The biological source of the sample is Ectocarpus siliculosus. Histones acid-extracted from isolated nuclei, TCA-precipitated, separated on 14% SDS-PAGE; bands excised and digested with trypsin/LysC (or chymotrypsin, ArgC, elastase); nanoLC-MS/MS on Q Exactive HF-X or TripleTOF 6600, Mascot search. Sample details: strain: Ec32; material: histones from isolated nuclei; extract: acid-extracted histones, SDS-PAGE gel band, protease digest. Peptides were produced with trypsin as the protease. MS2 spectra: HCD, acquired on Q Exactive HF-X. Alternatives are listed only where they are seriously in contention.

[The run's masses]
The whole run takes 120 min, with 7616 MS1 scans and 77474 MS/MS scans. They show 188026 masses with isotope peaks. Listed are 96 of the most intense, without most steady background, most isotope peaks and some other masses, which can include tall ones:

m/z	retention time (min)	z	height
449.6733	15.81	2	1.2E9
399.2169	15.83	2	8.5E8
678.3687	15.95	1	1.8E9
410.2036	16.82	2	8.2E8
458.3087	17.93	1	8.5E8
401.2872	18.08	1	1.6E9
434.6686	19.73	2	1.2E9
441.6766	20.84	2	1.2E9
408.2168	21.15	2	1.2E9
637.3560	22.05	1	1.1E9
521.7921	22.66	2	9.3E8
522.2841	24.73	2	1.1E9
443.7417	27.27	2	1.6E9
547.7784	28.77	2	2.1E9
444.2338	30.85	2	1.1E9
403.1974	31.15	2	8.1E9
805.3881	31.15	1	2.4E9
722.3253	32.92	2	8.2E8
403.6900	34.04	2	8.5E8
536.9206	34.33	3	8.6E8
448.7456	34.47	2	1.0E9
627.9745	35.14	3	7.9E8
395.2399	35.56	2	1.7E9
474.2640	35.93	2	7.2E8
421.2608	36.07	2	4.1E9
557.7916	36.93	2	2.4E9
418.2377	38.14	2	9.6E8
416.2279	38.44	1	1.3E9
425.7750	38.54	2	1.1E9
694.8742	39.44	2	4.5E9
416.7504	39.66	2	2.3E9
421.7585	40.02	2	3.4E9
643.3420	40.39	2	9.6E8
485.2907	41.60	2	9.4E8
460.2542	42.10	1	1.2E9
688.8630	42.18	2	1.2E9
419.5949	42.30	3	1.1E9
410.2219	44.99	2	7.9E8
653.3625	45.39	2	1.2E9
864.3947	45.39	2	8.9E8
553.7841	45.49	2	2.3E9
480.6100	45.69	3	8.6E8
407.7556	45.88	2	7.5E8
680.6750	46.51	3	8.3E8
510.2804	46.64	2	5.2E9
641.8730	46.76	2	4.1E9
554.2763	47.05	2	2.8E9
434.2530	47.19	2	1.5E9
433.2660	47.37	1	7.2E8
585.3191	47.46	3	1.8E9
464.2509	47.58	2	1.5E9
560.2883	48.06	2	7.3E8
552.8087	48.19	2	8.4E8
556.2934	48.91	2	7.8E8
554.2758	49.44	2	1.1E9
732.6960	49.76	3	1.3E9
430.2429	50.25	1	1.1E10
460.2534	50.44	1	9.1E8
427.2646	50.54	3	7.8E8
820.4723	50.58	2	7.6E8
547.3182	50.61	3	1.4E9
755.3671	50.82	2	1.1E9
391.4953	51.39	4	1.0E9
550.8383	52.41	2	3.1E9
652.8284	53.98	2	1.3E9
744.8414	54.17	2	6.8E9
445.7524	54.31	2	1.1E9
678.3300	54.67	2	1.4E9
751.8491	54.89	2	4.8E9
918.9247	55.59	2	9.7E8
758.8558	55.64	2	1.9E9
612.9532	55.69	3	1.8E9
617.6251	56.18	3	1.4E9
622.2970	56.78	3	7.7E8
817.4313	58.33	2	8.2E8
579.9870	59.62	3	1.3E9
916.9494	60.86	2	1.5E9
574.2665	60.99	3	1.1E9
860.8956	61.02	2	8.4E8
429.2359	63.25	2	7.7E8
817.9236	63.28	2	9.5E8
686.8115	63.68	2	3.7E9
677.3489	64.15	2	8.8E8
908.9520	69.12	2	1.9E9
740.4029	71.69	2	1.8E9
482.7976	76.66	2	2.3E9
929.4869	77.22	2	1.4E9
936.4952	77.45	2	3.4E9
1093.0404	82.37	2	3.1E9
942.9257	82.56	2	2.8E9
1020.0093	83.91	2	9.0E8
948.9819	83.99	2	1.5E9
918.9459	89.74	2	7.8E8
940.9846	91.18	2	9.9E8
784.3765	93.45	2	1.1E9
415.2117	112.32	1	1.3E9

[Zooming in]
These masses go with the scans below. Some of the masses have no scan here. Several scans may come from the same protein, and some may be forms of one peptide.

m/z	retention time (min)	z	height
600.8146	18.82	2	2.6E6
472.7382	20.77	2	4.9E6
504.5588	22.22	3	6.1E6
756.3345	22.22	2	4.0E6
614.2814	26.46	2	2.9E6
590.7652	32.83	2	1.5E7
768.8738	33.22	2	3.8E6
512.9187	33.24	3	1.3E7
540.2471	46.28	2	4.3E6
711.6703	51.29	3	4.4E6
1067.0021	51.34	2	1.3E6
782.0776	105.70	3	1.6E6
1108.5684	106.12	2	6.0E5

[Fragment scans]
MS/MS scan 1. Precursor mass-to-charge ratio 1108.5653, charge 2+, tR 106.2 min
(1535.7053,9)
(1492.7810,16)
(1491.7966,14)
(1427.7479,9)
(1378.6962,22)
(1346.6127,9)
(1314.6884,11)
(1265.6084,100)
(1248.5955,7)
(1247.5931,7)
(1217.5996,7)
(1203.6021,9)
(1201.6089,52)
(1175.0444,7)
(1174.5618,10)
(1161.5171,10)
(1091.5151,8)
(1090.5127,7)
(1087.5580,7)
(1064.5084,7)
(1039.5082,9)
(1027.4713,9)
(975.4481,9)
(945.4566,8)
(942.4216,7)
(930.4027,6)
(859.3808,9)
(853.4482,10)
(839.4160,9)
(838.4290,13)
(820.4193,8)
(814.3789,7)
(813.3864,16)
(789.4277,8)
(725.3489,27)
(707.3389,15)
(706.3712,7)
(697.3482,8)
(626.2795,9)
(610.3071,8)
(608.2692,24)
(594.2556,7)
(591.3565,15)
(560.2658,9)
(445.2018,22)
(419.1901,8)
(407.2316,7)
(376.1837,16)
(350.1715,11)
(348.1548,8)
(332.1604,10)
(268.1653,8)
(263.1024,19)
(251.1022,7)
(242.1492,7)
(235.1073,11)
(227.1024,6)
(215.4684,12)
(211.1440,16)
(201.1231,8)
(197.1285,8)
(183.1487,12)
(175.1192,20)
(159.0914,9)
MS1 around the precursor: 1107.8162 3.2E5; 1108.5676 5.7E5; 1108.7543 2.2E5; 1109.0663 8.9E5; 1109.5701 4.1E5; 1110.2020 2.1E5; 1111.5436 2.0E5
Peptide call: DFLSYVLLPEADFDALM[+15.9949]LK (confident)
Protein: Annexin (Esi_0133_0048, D7FJE4)
Ions assigned: 183.1487 -> int(LP-CO), 201.1231 -> int(LS), 211.1440 -> int(LP), 227.1024 -> int(PE), 235.1073 -> a2, 251.1022 -> int(SY), 263.1024 -> b2, 332.1604 -> int(ALM[+15.9949]), 350.1715 -> int(SYV), 376.1837 -> b3, 407.2316 -> y3, 445.2018 -> b4-H2O, 591.3565 -> y5, 608.2692 -> b5-H2O, 626.2795 -> b5, 706.3712 -> y6, 707.3389 -> b6-H2O, 725.3489 -> b6, 820.4193 -> b7-H2O, 838.4290 -> b7, 853.4482 -> y7, 1039.5082 -> y9, 1201.6089 -> y11-CH4SO, 1247.5931 -> y11-H2O, 1248.5955 -> y11-NH3, 1265.6084 -> y11, 1314.6884 -> y12-CH4SO, 1378.6962 -> y12, 1491.7966 -> y13

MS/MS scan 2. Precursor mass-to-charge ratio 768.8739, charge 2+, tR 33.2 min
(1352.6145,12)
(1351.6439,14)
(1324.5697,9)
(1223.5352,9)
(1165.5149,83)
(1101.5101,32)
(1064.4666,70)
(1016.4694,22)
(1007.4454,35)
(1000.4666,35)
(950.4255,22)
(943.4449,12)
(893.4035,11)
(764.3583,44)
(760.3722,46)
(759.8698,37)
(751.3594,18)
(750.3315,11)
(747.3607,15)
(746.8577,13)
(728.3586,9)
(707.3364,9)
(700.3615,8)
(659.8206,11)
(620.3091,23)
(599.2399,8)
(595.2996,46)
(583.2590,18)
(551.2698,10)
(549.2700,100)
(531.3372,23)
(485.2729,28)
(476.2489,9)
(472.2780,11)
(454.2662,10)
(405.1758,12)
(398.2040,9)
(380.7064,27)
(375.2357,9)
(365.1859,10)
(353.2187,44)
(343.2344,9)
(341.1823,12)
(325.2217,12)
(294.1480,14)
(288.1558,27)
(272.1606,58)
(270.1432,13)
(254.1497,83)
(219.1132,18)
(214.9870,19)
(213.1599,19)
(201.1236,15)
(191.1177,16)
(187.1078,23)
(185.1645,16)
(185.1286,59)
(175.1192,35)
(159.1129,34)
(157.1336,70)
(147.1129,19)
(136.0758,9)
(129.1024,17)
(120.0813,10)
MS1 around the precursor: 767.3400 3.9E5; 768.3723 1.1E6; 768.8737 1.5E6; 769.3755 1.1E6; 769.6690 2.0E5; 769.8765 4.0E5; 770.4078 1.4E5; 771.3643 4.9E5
Peptide call: AFEGVGTDNDRVTR (fairly confident)
Protein: Annexin (Esi_0133_0048, D7FJE4)
Ions assigned: 120.0813 -> imm. F, 175.1192 -> y1, 191.1177 -> a2, 219.1132 -> b2, 375.2357 -> y3, 405.1758 -> b4, 531.3372 -> y4, 595.2996 -> y11++, 659.8206 -> y12++, 759.8698 -> p-H2O++, 760.3722 -> p-H2O++ isotope, 1016.4694 -> y9-NH3
Another precursor seems to contribute: AISVTGGGEGSAPSAM[+15.9949]K/2 at m/z 768.37, with 147.1129 -> y1, 185.1286 -> b2, 272.1606 -> b3, 294.1480 -> y2, 365.1859 -> y3, 472.2780 -> b5, 549.2700 -> y5, 620.3091 -> y6, 707.3364 -> y7, 764.3583 -> y8, 893.4035 -> y9, 950.4255 -> y10, 1007.4454 -> y11, 1064.4666 -> y12, 1165.5149 -> y13

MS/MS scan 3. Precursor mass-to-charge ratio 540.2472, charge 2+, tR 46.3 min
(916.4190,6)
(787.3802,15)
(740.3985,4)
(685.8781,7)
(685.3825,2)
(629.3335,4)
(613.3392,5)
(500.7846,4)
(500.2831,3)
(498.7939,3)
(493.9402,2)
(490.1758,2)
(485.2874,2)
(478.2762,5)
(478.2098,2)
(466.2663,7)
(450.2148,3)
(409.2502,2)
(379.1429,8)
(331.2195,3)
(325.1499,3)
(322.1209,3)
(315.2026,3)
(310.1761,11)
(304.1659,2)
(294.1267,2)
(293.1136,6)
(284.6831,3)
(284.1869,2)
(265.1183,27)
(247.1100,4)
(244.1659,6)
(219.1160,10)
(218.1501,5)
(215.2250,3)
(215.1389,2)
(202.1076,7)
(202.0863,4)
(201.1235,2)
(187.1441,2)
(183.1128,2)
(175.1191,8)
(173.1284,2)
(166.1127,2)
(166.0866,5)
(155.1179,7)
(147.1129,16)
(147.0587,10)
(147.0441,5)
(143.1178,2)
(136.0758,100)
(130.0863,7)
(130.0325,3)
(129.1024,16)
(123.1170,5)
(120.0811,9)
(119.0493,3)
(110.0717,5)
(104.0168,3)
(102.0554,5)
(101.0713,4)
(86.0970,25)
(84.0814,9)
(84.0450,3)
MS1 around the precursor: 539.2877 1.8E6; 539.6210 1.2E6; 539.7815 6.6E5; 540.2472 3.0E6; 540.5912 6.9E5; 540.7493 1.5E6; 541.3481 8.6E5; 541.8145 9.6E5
Peptide call: YEC[+71.0371]FGVYK (fairly confident)
Protein: Annexin (Esi_0133_0048, D7FJE4)
Ions assigned: 84.0450 -> imm. E-H2O, 84.0814 -> imm. K-NH3, 102.0554 -> imm. E, 120.0811 -> imm. F, 129.1024 -> y1-H2O, 130.0863 -> y1-NH3, 136.0758 -> imm. Y, 147.1129 -> y1, 265.1183 -> a2, 293.1136 -> b2, 294.1267 -> int(C[+71.0371]F-CO), 304.1659 -> int(FGV), 310.1761 -> y2, 322.1209 -> int(C[+71.0371]F), 379.1429 -> int(C[+71.0371]FG), 466.2663 -> y4, 478.2098 -> int(C[+71.0371]FGV), 613.3392 -> y5, 787.3802 -> y6, 916.4190 -> y7

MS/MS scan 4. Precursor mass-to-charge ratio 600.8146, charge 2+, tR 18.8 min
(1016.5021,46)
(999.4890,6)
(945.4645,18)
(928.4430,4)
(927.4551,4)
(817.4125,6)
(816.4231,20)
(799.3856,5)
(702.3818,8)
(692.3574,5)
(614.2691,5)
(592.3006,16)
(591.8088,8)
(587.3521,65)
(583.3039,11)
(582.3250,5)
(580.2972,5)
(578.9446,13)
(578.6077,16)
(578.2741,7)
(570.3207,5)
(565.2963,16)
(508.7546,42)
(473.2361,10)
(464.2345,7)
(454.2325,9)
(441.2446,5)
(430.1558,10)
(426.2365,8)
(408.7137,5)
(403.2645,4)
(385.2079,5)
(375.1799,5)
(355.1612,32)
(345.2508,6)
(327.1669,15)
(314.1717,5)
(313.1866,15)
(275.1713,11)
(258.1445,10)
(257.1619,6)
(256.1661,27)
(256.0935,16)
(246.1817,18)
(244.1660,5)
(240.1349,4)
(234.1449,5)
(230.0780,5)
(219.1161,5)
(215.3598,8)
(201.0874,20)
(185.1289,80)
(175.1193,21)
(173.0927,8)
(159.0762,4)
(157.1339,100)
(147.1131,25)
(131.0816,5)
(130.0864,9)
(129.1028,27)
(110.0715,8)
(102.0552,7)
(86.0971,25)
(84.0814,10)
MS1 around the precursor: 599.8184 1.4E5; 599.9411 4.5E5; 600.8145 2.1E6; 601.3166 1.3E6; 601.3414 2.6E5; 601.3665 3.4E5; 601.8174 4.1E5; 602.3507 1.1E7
Peptide call: ALAENDPSKQK (confident)
Protein: Annexin (Esi_0133_0048, D7FJE4)
Ions assigned: 84.0814 -> imm. K-NH3, 86.0971 -> imm. L/I, 102.0552 -> imm. E, 129.1028 -> y1-H2O, 130.0864 -> y1-NH3, 147.1131 -> y1, 157.1339 -> a2, 173.0927 -> int(AE-CO), 185.1289 -> b2, 201.0874 -> int(AE), 230.0780 -> int(ND), 256.1661 -> b3, 257.1619 -> y2-H2O, 258.1445 -> y2-NH3, 275.1713 -> y2, 313.1866 -> int(PSK), 314.1717 -> int(LAE), 385.2079 -> b4, 403.2645 -> y3, 408.7137 -> y7++, 430.1558 -> int(AEND), 441.2446 -> int(PSKQ), 464.2345 -> y8-H2O++, 473.2361 -> y8++, 508.7546 -> y9++, 565.2963 -> y10++, 570.3207 -> y5-NH3, 587.3521 -> y5, 591.8088 -> p-H2O++, 592.3006 -> p-NH3++, 702.3818 -> y6, 816.4231 -> y7, 927.4551 -> y8-H2O, 928.4430 -> y8-NH3, 945.4645 -> y8, 1016.5021 -> y9

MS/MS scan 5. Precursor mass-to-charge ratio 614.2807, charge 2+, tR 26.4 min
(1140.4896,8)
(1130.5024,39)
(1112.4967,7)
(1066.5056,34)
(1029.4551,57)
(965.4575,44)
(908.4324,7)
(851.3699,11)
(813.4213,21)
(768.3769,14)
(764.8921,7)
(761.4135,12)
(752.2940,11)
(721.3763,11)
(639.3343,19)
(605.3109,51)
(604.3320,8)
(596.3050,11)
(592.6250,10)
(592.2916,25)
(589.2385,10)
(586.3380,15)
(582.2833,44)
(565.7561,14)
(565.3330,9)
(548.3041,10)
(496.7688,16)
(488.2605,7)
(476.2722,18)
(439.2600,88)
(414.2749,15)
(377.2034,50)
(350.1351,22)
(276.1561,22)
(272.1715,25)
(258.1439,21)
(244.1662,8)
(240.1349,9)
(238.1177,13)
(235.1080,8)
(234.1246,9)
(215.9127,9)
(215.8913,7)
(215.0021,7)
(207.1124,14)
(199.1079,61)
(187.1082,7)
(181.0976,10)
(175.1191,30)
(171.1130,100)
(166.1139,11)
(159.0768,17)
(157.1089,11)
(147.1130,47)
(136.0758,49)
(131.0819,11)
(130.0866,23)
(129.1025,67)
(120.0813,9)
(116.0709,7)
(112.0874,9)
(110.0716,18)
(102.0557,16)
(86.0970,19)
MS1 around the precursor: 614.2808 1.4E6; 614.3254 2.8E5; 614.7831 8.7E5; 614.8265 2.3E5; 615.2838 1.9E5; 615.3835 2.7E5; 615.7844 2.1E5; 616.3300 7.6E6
Peptide call: PTGGM[+15.9949]EYVTEK (confident)
Protein: Annexin (Esi_0133_0048, D7FJE4)
Ions assigned: 102.0557 -> imm. E, 129.1025 -> y1-H2O, 130.0866 -> y1-NH3, 131.0819 -> int(TG-CO), 136.0758 -> imm. Y, 147.1130 -> y1, 159.0768 -> int(TG), 171.1130 -> a2, 181.0976 -> b2-H2O, 199.1079 -> b2, 238.1177 -> b3-H2O, 258.1439 -> y2-H2O, 276.1561 -> y2, 377.2034 -> y3, 476.2722 -> y4, 565.7561 -> y10++, 582.2833 -> p-CH4SO++, 639.3343 -> y5, 752.2940 -> b7, 768.3769 -> y6, 851.3699 -> b8, 908.4324 -> y8-CH4SO, 965.4575 -> y9-CH4SO, 1029.4551 -> y9, 1066.5056 -> y10-CH4SO, 1112.4967 -> y10-H2O, 1130.5024 -> y10

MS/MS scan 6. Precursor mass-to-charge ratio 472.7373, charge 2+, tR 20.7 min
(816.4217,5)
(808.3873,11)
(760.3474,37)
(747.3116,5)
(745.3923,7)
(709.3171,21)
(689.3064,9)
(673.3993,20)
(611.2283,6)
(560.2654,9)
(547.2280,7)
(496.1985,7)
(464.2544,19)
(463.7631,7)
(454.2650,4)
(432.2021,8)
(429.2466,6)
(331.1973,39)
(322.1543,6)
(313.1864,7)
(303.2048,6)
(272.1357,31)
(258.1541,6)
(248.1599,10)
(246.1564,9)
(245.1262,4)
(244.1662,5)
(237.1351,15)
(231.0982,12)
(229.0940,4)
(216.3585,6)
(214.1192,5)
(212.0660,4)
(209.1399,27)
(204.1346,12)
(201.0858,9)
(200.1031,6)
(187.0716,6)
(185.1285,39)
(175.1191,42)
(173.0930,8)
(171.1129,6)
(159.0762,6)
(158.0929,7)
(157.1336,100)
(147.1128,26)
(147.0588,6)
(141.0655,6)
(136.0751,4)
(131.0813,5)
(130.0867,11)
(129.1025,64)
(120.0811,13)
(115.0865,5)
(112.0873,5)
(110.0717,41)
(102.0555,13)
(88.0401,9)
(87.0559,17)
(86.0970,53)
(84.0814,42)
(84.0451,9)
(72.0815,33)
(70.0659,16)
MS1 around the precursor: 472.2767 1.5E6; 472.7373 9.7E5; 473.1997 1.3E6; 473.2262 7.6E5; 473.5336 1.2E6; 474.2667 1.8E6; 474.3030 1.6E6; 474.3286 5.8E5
Relative to scan 4, this peptide measures about 256.15 Da lighter. Shared peaks include scan 4's b2 and y1. Shifted by that mass: that scan's y5 to 331.1973 (y3 here), y7 to 560.2654 (y5 here), y8 to 689.3064 (y6 here), y9 to 760.3474 (y7 here).
Peptide call: ALAENDPSK (confident)
Protein: Annexin (Esi_0133_0048, D7FJE4)
Ions assigned: 70.0659 -> imm. P, 84.0451 -> imm. E-H2O, 84.0814 -> imm. K-NH3, 86.0970 -> imm. L/I, 87.0559 -> imm. N, 88.0401 -> imm. D, 102.0555 -> imm. E, 129.1025 -> y1-H2O, 130.0867 -> y1-NH3, 147.1128 -> y1, 157.1336 -> a2, 185.1285 -> b2, 313.1864 -> y3-H2O, 331.1973 -> y3, 560.2654 -> y5, 689.3064 -> y6, 760.3474 -> y7

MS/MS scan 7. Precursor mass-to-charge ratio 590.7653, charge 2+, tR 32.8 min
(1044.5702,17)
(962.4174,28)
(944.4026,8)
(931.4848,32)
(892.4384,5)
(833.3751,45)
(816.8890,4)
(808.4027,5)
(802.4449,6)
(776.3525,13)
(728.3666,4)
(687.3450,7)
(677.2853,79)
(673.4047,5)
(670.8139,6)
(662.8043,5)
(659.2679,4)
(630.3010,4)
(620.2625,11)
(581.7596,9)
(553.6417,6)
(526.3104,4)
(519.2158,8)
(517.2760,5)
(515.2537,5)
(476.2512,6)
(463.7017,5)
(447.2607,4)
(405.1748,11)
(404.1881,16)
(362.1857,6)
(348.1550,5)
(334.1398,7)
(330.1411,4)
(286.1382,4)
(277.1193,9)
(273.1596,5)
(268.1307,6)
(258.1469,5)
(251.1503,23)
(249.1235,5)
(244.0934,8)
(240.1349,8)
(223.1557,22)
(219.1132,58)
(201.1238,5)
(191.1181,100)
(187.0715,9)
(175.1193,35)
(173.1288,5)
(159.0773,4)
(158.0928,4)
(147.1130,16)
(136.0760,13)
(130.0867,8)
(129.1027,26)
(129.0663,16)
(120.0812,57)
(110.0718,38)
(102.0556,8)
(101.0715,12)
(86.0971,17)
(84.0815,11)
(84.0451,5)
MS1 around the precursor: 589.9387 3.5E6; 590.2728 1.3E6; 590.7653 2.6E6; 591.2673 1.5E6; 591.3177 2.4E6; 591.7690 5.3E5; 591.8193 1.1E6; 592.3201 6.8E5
Compared with scan 2, this peptide measures about 356.22 Da lighter. The peaks in common include that scan's b2, b4 and y1.
Peptide call: AFEGVGTDNDR (confident)
Protein: Annexin (Esi_0133_0048, D7FJE4)
Ions assigned: 84.0451 -> imm. E-H2O, 102.0556 -> imm. E, 120.0812 -> imm. F, 158.0928 -> y1-NH3, 159.0773 -> int(GT), 175.1193 -> y1, 187.0715 -> int(EG), 191.1181 -> a2, 219.1132 -> b2, 240.1349 -> int(VGT-H2O), 249.1235 -> int(FE-CO), 258.1469 -> int(VGT), 268.1307 -> int(EGV-H2O), 277.1193 -> int(FE), 286.1382 -> int(EGV), 330.1411 -> b3-H2O, 334.1398 -> int(FEG), 348.1550 -> b3, 404.1881 -> y3, 405.1748 -> b4, 519.2158 -> y4, 581.7596 -> p-H2O++, 620.2625 -> y5, 659.2679 -> y6-H2O, 677.2853 -> y6, 776.3525 -> y7, 833.3751 -> y8, 944.4026 -> y9-H2O, 962.4174 -> y9

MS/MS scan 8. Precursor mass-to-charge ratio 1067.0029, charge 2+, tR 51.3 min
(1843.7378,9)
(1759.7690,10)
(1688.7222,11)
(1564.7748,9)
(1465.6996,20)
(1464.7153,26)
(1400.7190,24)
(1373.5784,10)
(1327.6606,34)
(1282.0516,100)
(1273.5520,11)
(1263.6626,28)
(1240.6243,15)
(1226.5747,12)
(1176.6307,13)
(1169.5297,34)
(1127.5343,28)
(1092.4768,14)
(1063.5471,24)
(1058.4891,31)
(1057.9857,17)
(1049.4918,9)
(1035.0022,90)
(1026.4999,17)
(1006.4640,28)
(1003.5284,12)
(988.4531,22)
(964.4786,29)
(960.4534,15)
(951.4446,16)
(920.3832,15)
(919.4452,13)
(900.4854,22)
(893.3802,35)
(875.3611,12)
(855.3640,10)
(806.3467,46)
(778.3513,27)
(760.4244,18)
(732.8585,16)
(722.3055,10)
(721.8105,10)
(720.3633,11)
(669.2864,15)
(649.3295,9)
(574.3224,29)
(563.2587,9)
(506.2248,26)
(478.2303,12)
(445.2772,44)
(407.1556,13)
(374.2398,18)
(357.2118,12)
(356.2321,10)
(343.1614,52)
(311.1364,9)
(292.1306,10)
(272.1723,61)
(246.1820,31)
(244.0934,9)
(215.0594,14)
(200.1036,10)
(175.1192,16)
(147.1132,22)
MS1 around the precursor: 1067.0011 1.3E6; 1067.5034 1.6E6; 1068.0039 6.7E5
Peptide call: VDQYYHSLYGM[+15.9949]SVEAQVK (confident)
Protein: Annexin (Esi_0133_0048, D7FJE4)
Ions assigned: 147.1132 -> y1, 200.1036 -> int(AQ), 244.0934 -> int(DQ), 246.1820 -> y2, 292.1306 -> int(QY), 343.1614 -> b3, 356.2321 -> y3-H2O, 357.2118 -> y3-NH3, 374.2398 -> y3, 407.1556 -> int(DQY), 445.2772 -> y4, 478.2303 -> a4, 506.2248 -> b4, 574.3224 -> y5, 669.2864 -> b5, 721.8105 -> b12-H2O++, 722.3055 -> b12-NH3++, 732.8585 -> y13++, 760.4244 -> y7, 778.3513 -> a6, 806.3467 -> b6, 875.3611 -> b7-H2O, 893.3802 -> b7, 900.4854 -> y9-CH4SO, 951.4446 -> y16-NH3++, 964.4786 -> y9, 988.4531 -> b8-H2O, 1006.4640 -> b8, 1035.0022 -> p-CH4SO++, 1057.9857 -> p-H2O++, 1058.4891 -> p-NH3++, 1063.5471 -> y10-CH4SO, 1127.5343 -> y10, 1169.5297 -> b9, 1176.6307 -> y11-CH4SO, 1240.6243 -> y11, 1263.6626 -> y12-CH4SO, 1327.6606 -> y12, 1373.5784 -> b11, 1400.7190 -> y13-CH4SO, 1464.7153 -> y13, 1688.7222 -> b14, 1759.7690 -> b15

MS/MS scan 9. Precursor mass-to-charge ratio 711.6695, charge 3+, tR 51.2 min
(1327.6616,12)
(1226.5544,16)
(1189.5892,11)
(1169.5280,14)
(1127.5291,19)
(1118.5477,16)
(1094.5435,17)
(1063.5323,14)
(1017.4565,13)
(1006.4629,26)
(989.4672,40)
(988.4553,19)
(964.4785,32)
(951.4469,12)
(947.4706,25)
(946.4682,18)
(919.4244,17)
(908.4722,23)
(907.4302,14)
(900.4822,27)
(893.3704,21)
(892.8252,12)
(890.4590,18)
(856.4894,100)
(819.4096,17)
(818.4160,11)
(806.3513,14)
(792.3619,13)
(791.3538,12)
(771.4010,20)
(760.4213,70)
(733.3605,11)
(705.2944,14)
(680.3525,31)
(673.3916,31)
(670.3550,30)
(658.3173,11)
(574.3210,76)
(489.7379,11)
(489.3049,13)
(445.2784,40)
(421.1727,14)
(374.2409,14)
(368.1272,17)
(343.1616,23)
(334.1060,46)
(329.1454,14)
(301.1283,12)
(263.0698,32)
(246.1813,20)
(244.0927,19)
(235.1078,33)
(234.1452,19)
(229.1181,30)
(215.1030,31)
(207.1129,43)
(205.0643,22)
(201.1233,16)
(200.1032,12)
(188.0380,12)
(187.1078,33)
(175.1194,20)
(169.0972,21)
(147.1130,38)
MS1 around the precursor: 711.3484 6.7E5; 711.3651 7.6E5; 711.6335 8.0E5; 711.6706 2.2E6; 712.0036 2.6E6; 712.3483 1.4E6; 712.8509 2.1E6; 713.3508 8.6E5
The same neutral mass as scan 8, in a different charge state and at about the same time. Shared peaks include scan 8's y1, y2, y3, y4, y5, y7, y9 and y12.
Peptide call: VDQYYHSLYGM[+15.9949]SVEAQVK (confident)
Protein: Annexin (Esi_0133_0048, D7FJE4)
Ions assigned: 147.1130 -> y1, 187.1078 -> a2, 215.1030 -> b2, 246.1813 -> y2, 329.1454 -> int(EAQ), 343.1616 -> b3, 368.1272 -> int(YGM[+15.9949]), 374.2409 -> y3, 445.2784 -> y4, 574.3210 -> y5, 673.3916 -> y6, 760.4213 -> y7, 806.3513 -> b6, 900.4822 -> y9-CH4SO, 946.4682 -> y9-H2O, 951.4469 -> y16-NH3++, 964.4785 -> y9, 988.4553 -> b8-H2O, 1006.4629 -> b8, 1169.5280 -> b9, 1226.5544 -> b10, 1327.6616 -> y12

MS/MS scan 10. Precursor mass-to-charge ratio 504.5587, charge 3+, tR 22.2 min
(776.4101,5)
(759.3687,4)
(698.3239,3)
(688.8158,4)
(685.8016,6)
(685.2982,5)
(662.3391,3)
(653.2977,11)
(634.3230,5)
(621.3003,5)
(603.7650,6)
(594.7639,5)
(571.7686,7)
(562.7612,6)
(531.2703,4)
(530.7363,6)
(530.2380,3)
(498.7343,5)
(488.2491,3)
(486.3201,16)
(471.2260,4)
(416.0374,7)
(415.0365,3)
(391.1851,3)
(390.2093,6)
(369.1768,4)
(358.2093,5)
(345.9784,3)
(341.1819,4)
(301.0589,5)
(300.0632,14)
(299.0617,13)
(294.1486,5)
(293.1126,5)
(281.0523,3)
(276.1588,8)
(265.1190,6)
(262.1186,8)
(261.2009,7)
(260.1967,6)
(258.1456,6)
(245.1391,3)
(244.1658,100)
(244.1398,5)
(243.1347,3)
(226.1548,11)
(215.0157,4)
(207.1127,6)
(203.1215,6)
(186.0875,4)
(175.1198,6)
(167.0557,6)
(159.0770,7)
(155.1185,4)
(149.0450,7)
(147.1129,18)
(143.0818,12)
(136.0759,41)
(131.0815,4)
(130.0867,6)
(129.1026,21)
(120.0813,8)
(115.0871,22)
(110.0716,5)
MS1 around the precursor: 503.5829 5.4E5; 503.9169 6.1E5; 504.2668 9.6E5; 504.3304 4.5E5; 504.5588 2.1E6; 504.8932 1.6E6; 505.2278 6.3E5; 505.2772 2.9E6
Peptide call: AAYEQNHGM[+15.9949]SLM[+15.9949]K (fairly confident)
Protein: Annexin (Esi_0133_0048, D7FJE4)
Ions assigned: 110.0716 -> imm. H, 115.0871 -> a2, 129.1026 -> y1-H2O, 130.0867 -> y1-NH3, 136.0759 -> imm. Y, 143.0818 -> b2, 147.1129 -> y1, 294.1486 -> y2, 390.2093 -> y3-NH3, 530.2380 -> y9-H2O++, 530.7363 -> y9-NH3++, 571.7686 -> y10-CH4SO++, 594.7639 -> y10-H2O++, 603.7650 -> y10++, 634.3230 -> y6-CH4SO, 653.2977 -> y11-CH4SO++, 685.2982 -> y11++, 685.8016 -> y11++ isotope, 698.3239 -> y6

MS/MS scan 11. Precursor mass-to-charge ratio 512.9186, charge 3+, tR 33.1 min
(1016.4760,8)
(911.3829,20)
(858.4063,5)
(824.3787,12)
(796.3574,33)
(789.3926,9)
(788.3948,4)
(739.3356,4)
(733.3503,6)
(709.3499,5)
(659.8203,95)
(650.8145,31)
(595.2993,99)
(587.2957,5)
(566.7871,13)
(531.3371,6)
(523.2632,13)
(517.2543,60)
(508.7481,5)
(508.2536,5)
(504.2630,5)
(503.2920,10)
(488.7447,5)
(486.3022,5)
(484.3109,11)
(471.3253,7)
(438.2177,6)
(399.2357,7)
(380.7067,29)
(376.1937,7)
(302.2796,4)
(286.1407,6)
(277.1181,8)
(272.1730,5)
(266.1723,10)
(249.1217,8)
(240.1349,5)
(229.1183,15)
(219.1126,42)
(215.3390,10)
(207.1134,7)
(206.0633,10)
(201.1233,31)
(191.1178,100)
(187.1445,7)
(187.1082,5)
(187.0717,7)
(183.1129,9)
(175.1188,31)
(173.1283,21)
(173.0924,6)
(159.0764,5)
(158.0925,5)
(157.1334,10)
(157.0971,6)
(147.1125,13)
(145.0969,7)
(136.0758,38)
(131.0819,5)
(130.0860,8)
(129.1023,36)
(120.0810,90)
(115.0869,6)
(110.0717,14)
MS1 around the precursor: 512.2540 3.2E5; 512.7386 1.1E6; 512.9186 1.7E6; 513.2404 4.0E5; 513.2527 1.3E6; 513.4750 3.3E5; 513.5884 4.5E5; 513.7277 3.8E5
Same neutral mass as scan 2, at another charge and at about the same time. The peaks in common include scan 2's b2, y1, y4, y11++ and y12++.
Peptide call: AFEGVGTDNDRVTR (confident)
Protein: Annexin (Esi_0133_0048, D7FJE4)
Ions assigned: 120.0810 -> imm. F, 129.1023 -> int(GV-CO), 131.0819 -> int(GT-CO), 157.0971 -> int(GV), 158.0925 -> y1-NH3, 159.0764 -> int(GT), 173.1283 -> int(VT-CO), 175.1188 -> y1, 183.1129 -> int(VT-H2O), 187.0717 -> int(EG), 191.1178 -> a2, 201.1233 -> int(VT), 219.1126 -> b2, 249.1217 -> int(FE-CO), 266.1723 -> y4++, 277.1181 -> int(FE), 380.7067 -> y6++, 438.2177 -> y7++, 488.7447 -> y8++, 508.2536 -> y9-H2O++, 517.2543 -> y9++, 531.3371 -> y4, 566.7871 -> y10++, 595.2993 -> y11++, 650.8145 -> y12-H2O++, 659.8203 -> y12++, 733.3503 -> y13++, 858.4063 -> y7-NH3, 1016.4760 -> y9-NH3
Another precursor seems to contribute: LDGSEFSNR/2 at m/z 512.74, with 229.1183 -> b2, 286.1407 -> b3, 376.1937 -> y3, 523.2632 -> y4, 739.3356 -> y6, 796.3574 -> y7, 911.3829 -> y8

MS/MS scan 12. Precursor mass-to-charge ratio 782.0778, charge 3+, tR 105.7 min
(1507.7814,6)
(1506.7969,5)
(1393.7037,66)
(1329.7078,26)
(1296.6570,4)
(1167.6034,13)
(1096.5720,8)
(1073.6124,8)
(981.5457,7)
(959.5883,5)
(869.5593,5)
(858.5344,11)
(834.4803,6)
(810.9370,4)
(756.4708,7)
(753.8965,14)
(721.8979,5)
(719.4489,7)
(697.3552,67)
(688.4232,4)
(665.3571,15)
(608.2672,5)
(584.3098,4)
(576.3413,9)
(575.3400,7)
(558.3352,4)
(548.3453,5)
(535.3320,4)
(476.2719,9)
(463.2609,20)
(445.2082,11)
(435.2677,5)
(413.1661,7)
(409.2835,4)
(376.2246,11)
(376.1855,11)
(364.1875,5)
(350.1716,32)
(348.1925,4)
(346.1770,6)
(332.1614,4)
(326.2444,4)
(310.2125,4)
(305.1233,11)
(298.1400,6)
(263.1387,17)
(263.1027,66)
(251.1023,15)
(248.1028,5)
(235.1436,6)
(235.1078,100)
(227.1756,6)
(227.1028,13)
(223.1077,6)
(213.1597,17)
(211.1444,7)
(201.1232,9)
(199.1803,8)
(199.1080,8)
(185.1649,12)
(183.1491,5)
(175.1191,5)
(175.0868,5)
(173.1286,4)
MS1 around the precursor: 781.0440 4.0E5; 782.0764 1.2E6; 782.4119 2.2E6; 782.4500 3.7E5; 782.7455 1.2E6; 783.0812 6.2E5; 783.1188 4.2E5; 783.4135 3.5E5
Compared with scan 1, this peptide measures about 128.10 Da heavier. The peaks in common include that scan's b2 and b3. Moved by the same mass: scan 1's y3 to 535.3320 (y4 here), y5 to 719.4489 (y6 here), y6 to 834.4803 (y7 here), y7 to 981.5457 (y8 here), y9 to 1167.6034 (y10 here).
Peptide call: DFLSYVLLPEADFDALM[+15.9949]LKK (confident)
Protein: Annexin (Esi_0133_0048, D7FJE4)
Ions assigned: 173.1286 -> int(LS-CO), 183.1491 -> int(LP-CO), 185.1649 -> int(VL-CO), 199.1080 -> int(PE-CO), 199.1803 -> int(LL-CO), 201.1232 -> int(LS), 211.1444 -> int(LP), 213.1597 -> int(VL), 223.1077 -> int(SY-CO), 227.1028 -> int(PE), 227.1756 -> int(LL), 235.1078 -> a2, 235.1436 -> int(YV-CO), 251.1023 -> int(SY), 263.1027 -> b2, 263.1387 -> int(YV), 298.1400 -> int(PEA), 326.2444 -> int(VLL), 332.1614 -> int(ALM[+15.9949]), 346.1770 -> int(LSY-H2O), 348.1925 -> a3, 350.1716 -> int(SYV), 364.1875 -> int(LSY), 376.1855 -> b3, 376.2246 -> int(YVL), 413.1661 -> int(PEAD), 445.2082 -> b4-H2O, 535.3320 -> y4, 584.3098 -> y10++, 608.2672 -> b5-H2O, 665.3571 -> y12-CH4SO++, 697.3552 -> y12++, 719.4489 -> y6, 721.8979 -> y13-CH4SO++, 753.8965 -> y13++, 834.4803 -> y7, 981.5457 -> y8, 1096.5720 -> y9, 1167.6034 -> y10, 1296.6570 -> y11, 1329.7078 -> y12-CH4SO, 1393.7037 -> y12, 1506.7969 -> y13

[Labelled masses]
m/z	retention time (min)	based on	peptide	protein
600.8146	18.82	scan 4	ALAENDPSKQK	Annexin (D7FJE4)
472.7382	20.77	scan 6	ALAENDPSK	Annexin (D7FJE4)
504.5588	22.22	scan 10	AAYEQNHGM[+15.9949]SLM[+15.9949]K	Annexin (D7FJE4)
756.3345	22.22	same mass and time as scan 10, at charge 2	AAYEQNHGM[+15.9949]SLM[+15.9949]K	Annexin (D7FJE4)
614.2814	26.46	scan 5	PTGGM[+15.9949]EYVTEK	Annexin (D7FJE4)
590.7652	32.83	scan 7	AFEGVGTDNDR	Annexin (D7FJE4)
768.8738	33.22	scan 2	AFEGVGTDNDRVTR	Annexin (D7FJE4)
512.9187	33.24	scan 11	AFEGVGTDNDRVTR	Annexin (D7FJE4)
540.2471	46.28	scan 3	YEC[+71.0371]FGVYK	Annexin (D7FJE4)
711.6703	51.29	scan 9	VDQYYHSLYGM[+15.9949]SVEAQVK	Annexin (D7FJE4)
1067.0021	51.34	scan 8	VDQYYHSLYGM[+15.9949]SVEAQVK	Annexin (D7FJE4)
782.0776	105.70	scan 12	DFLSYVLLPEADFDALM[+15.9949]LKK	Annexin (D7FJE4)
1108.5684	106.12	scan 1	DFLSYVLLPEADFDALM[+15.9949]LK	Annexin (D7FJE4)

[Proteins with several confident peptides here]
- Scans 1, 2, 3, 4, 5, 6, 7, 8, 9, 10, 11 and 12: 10 peptides of Annexin (Esi_0133_0048, D7FJE4). These scans cover residues 230-242, 275-288, 338-359 and 413-458 of its 776 residues.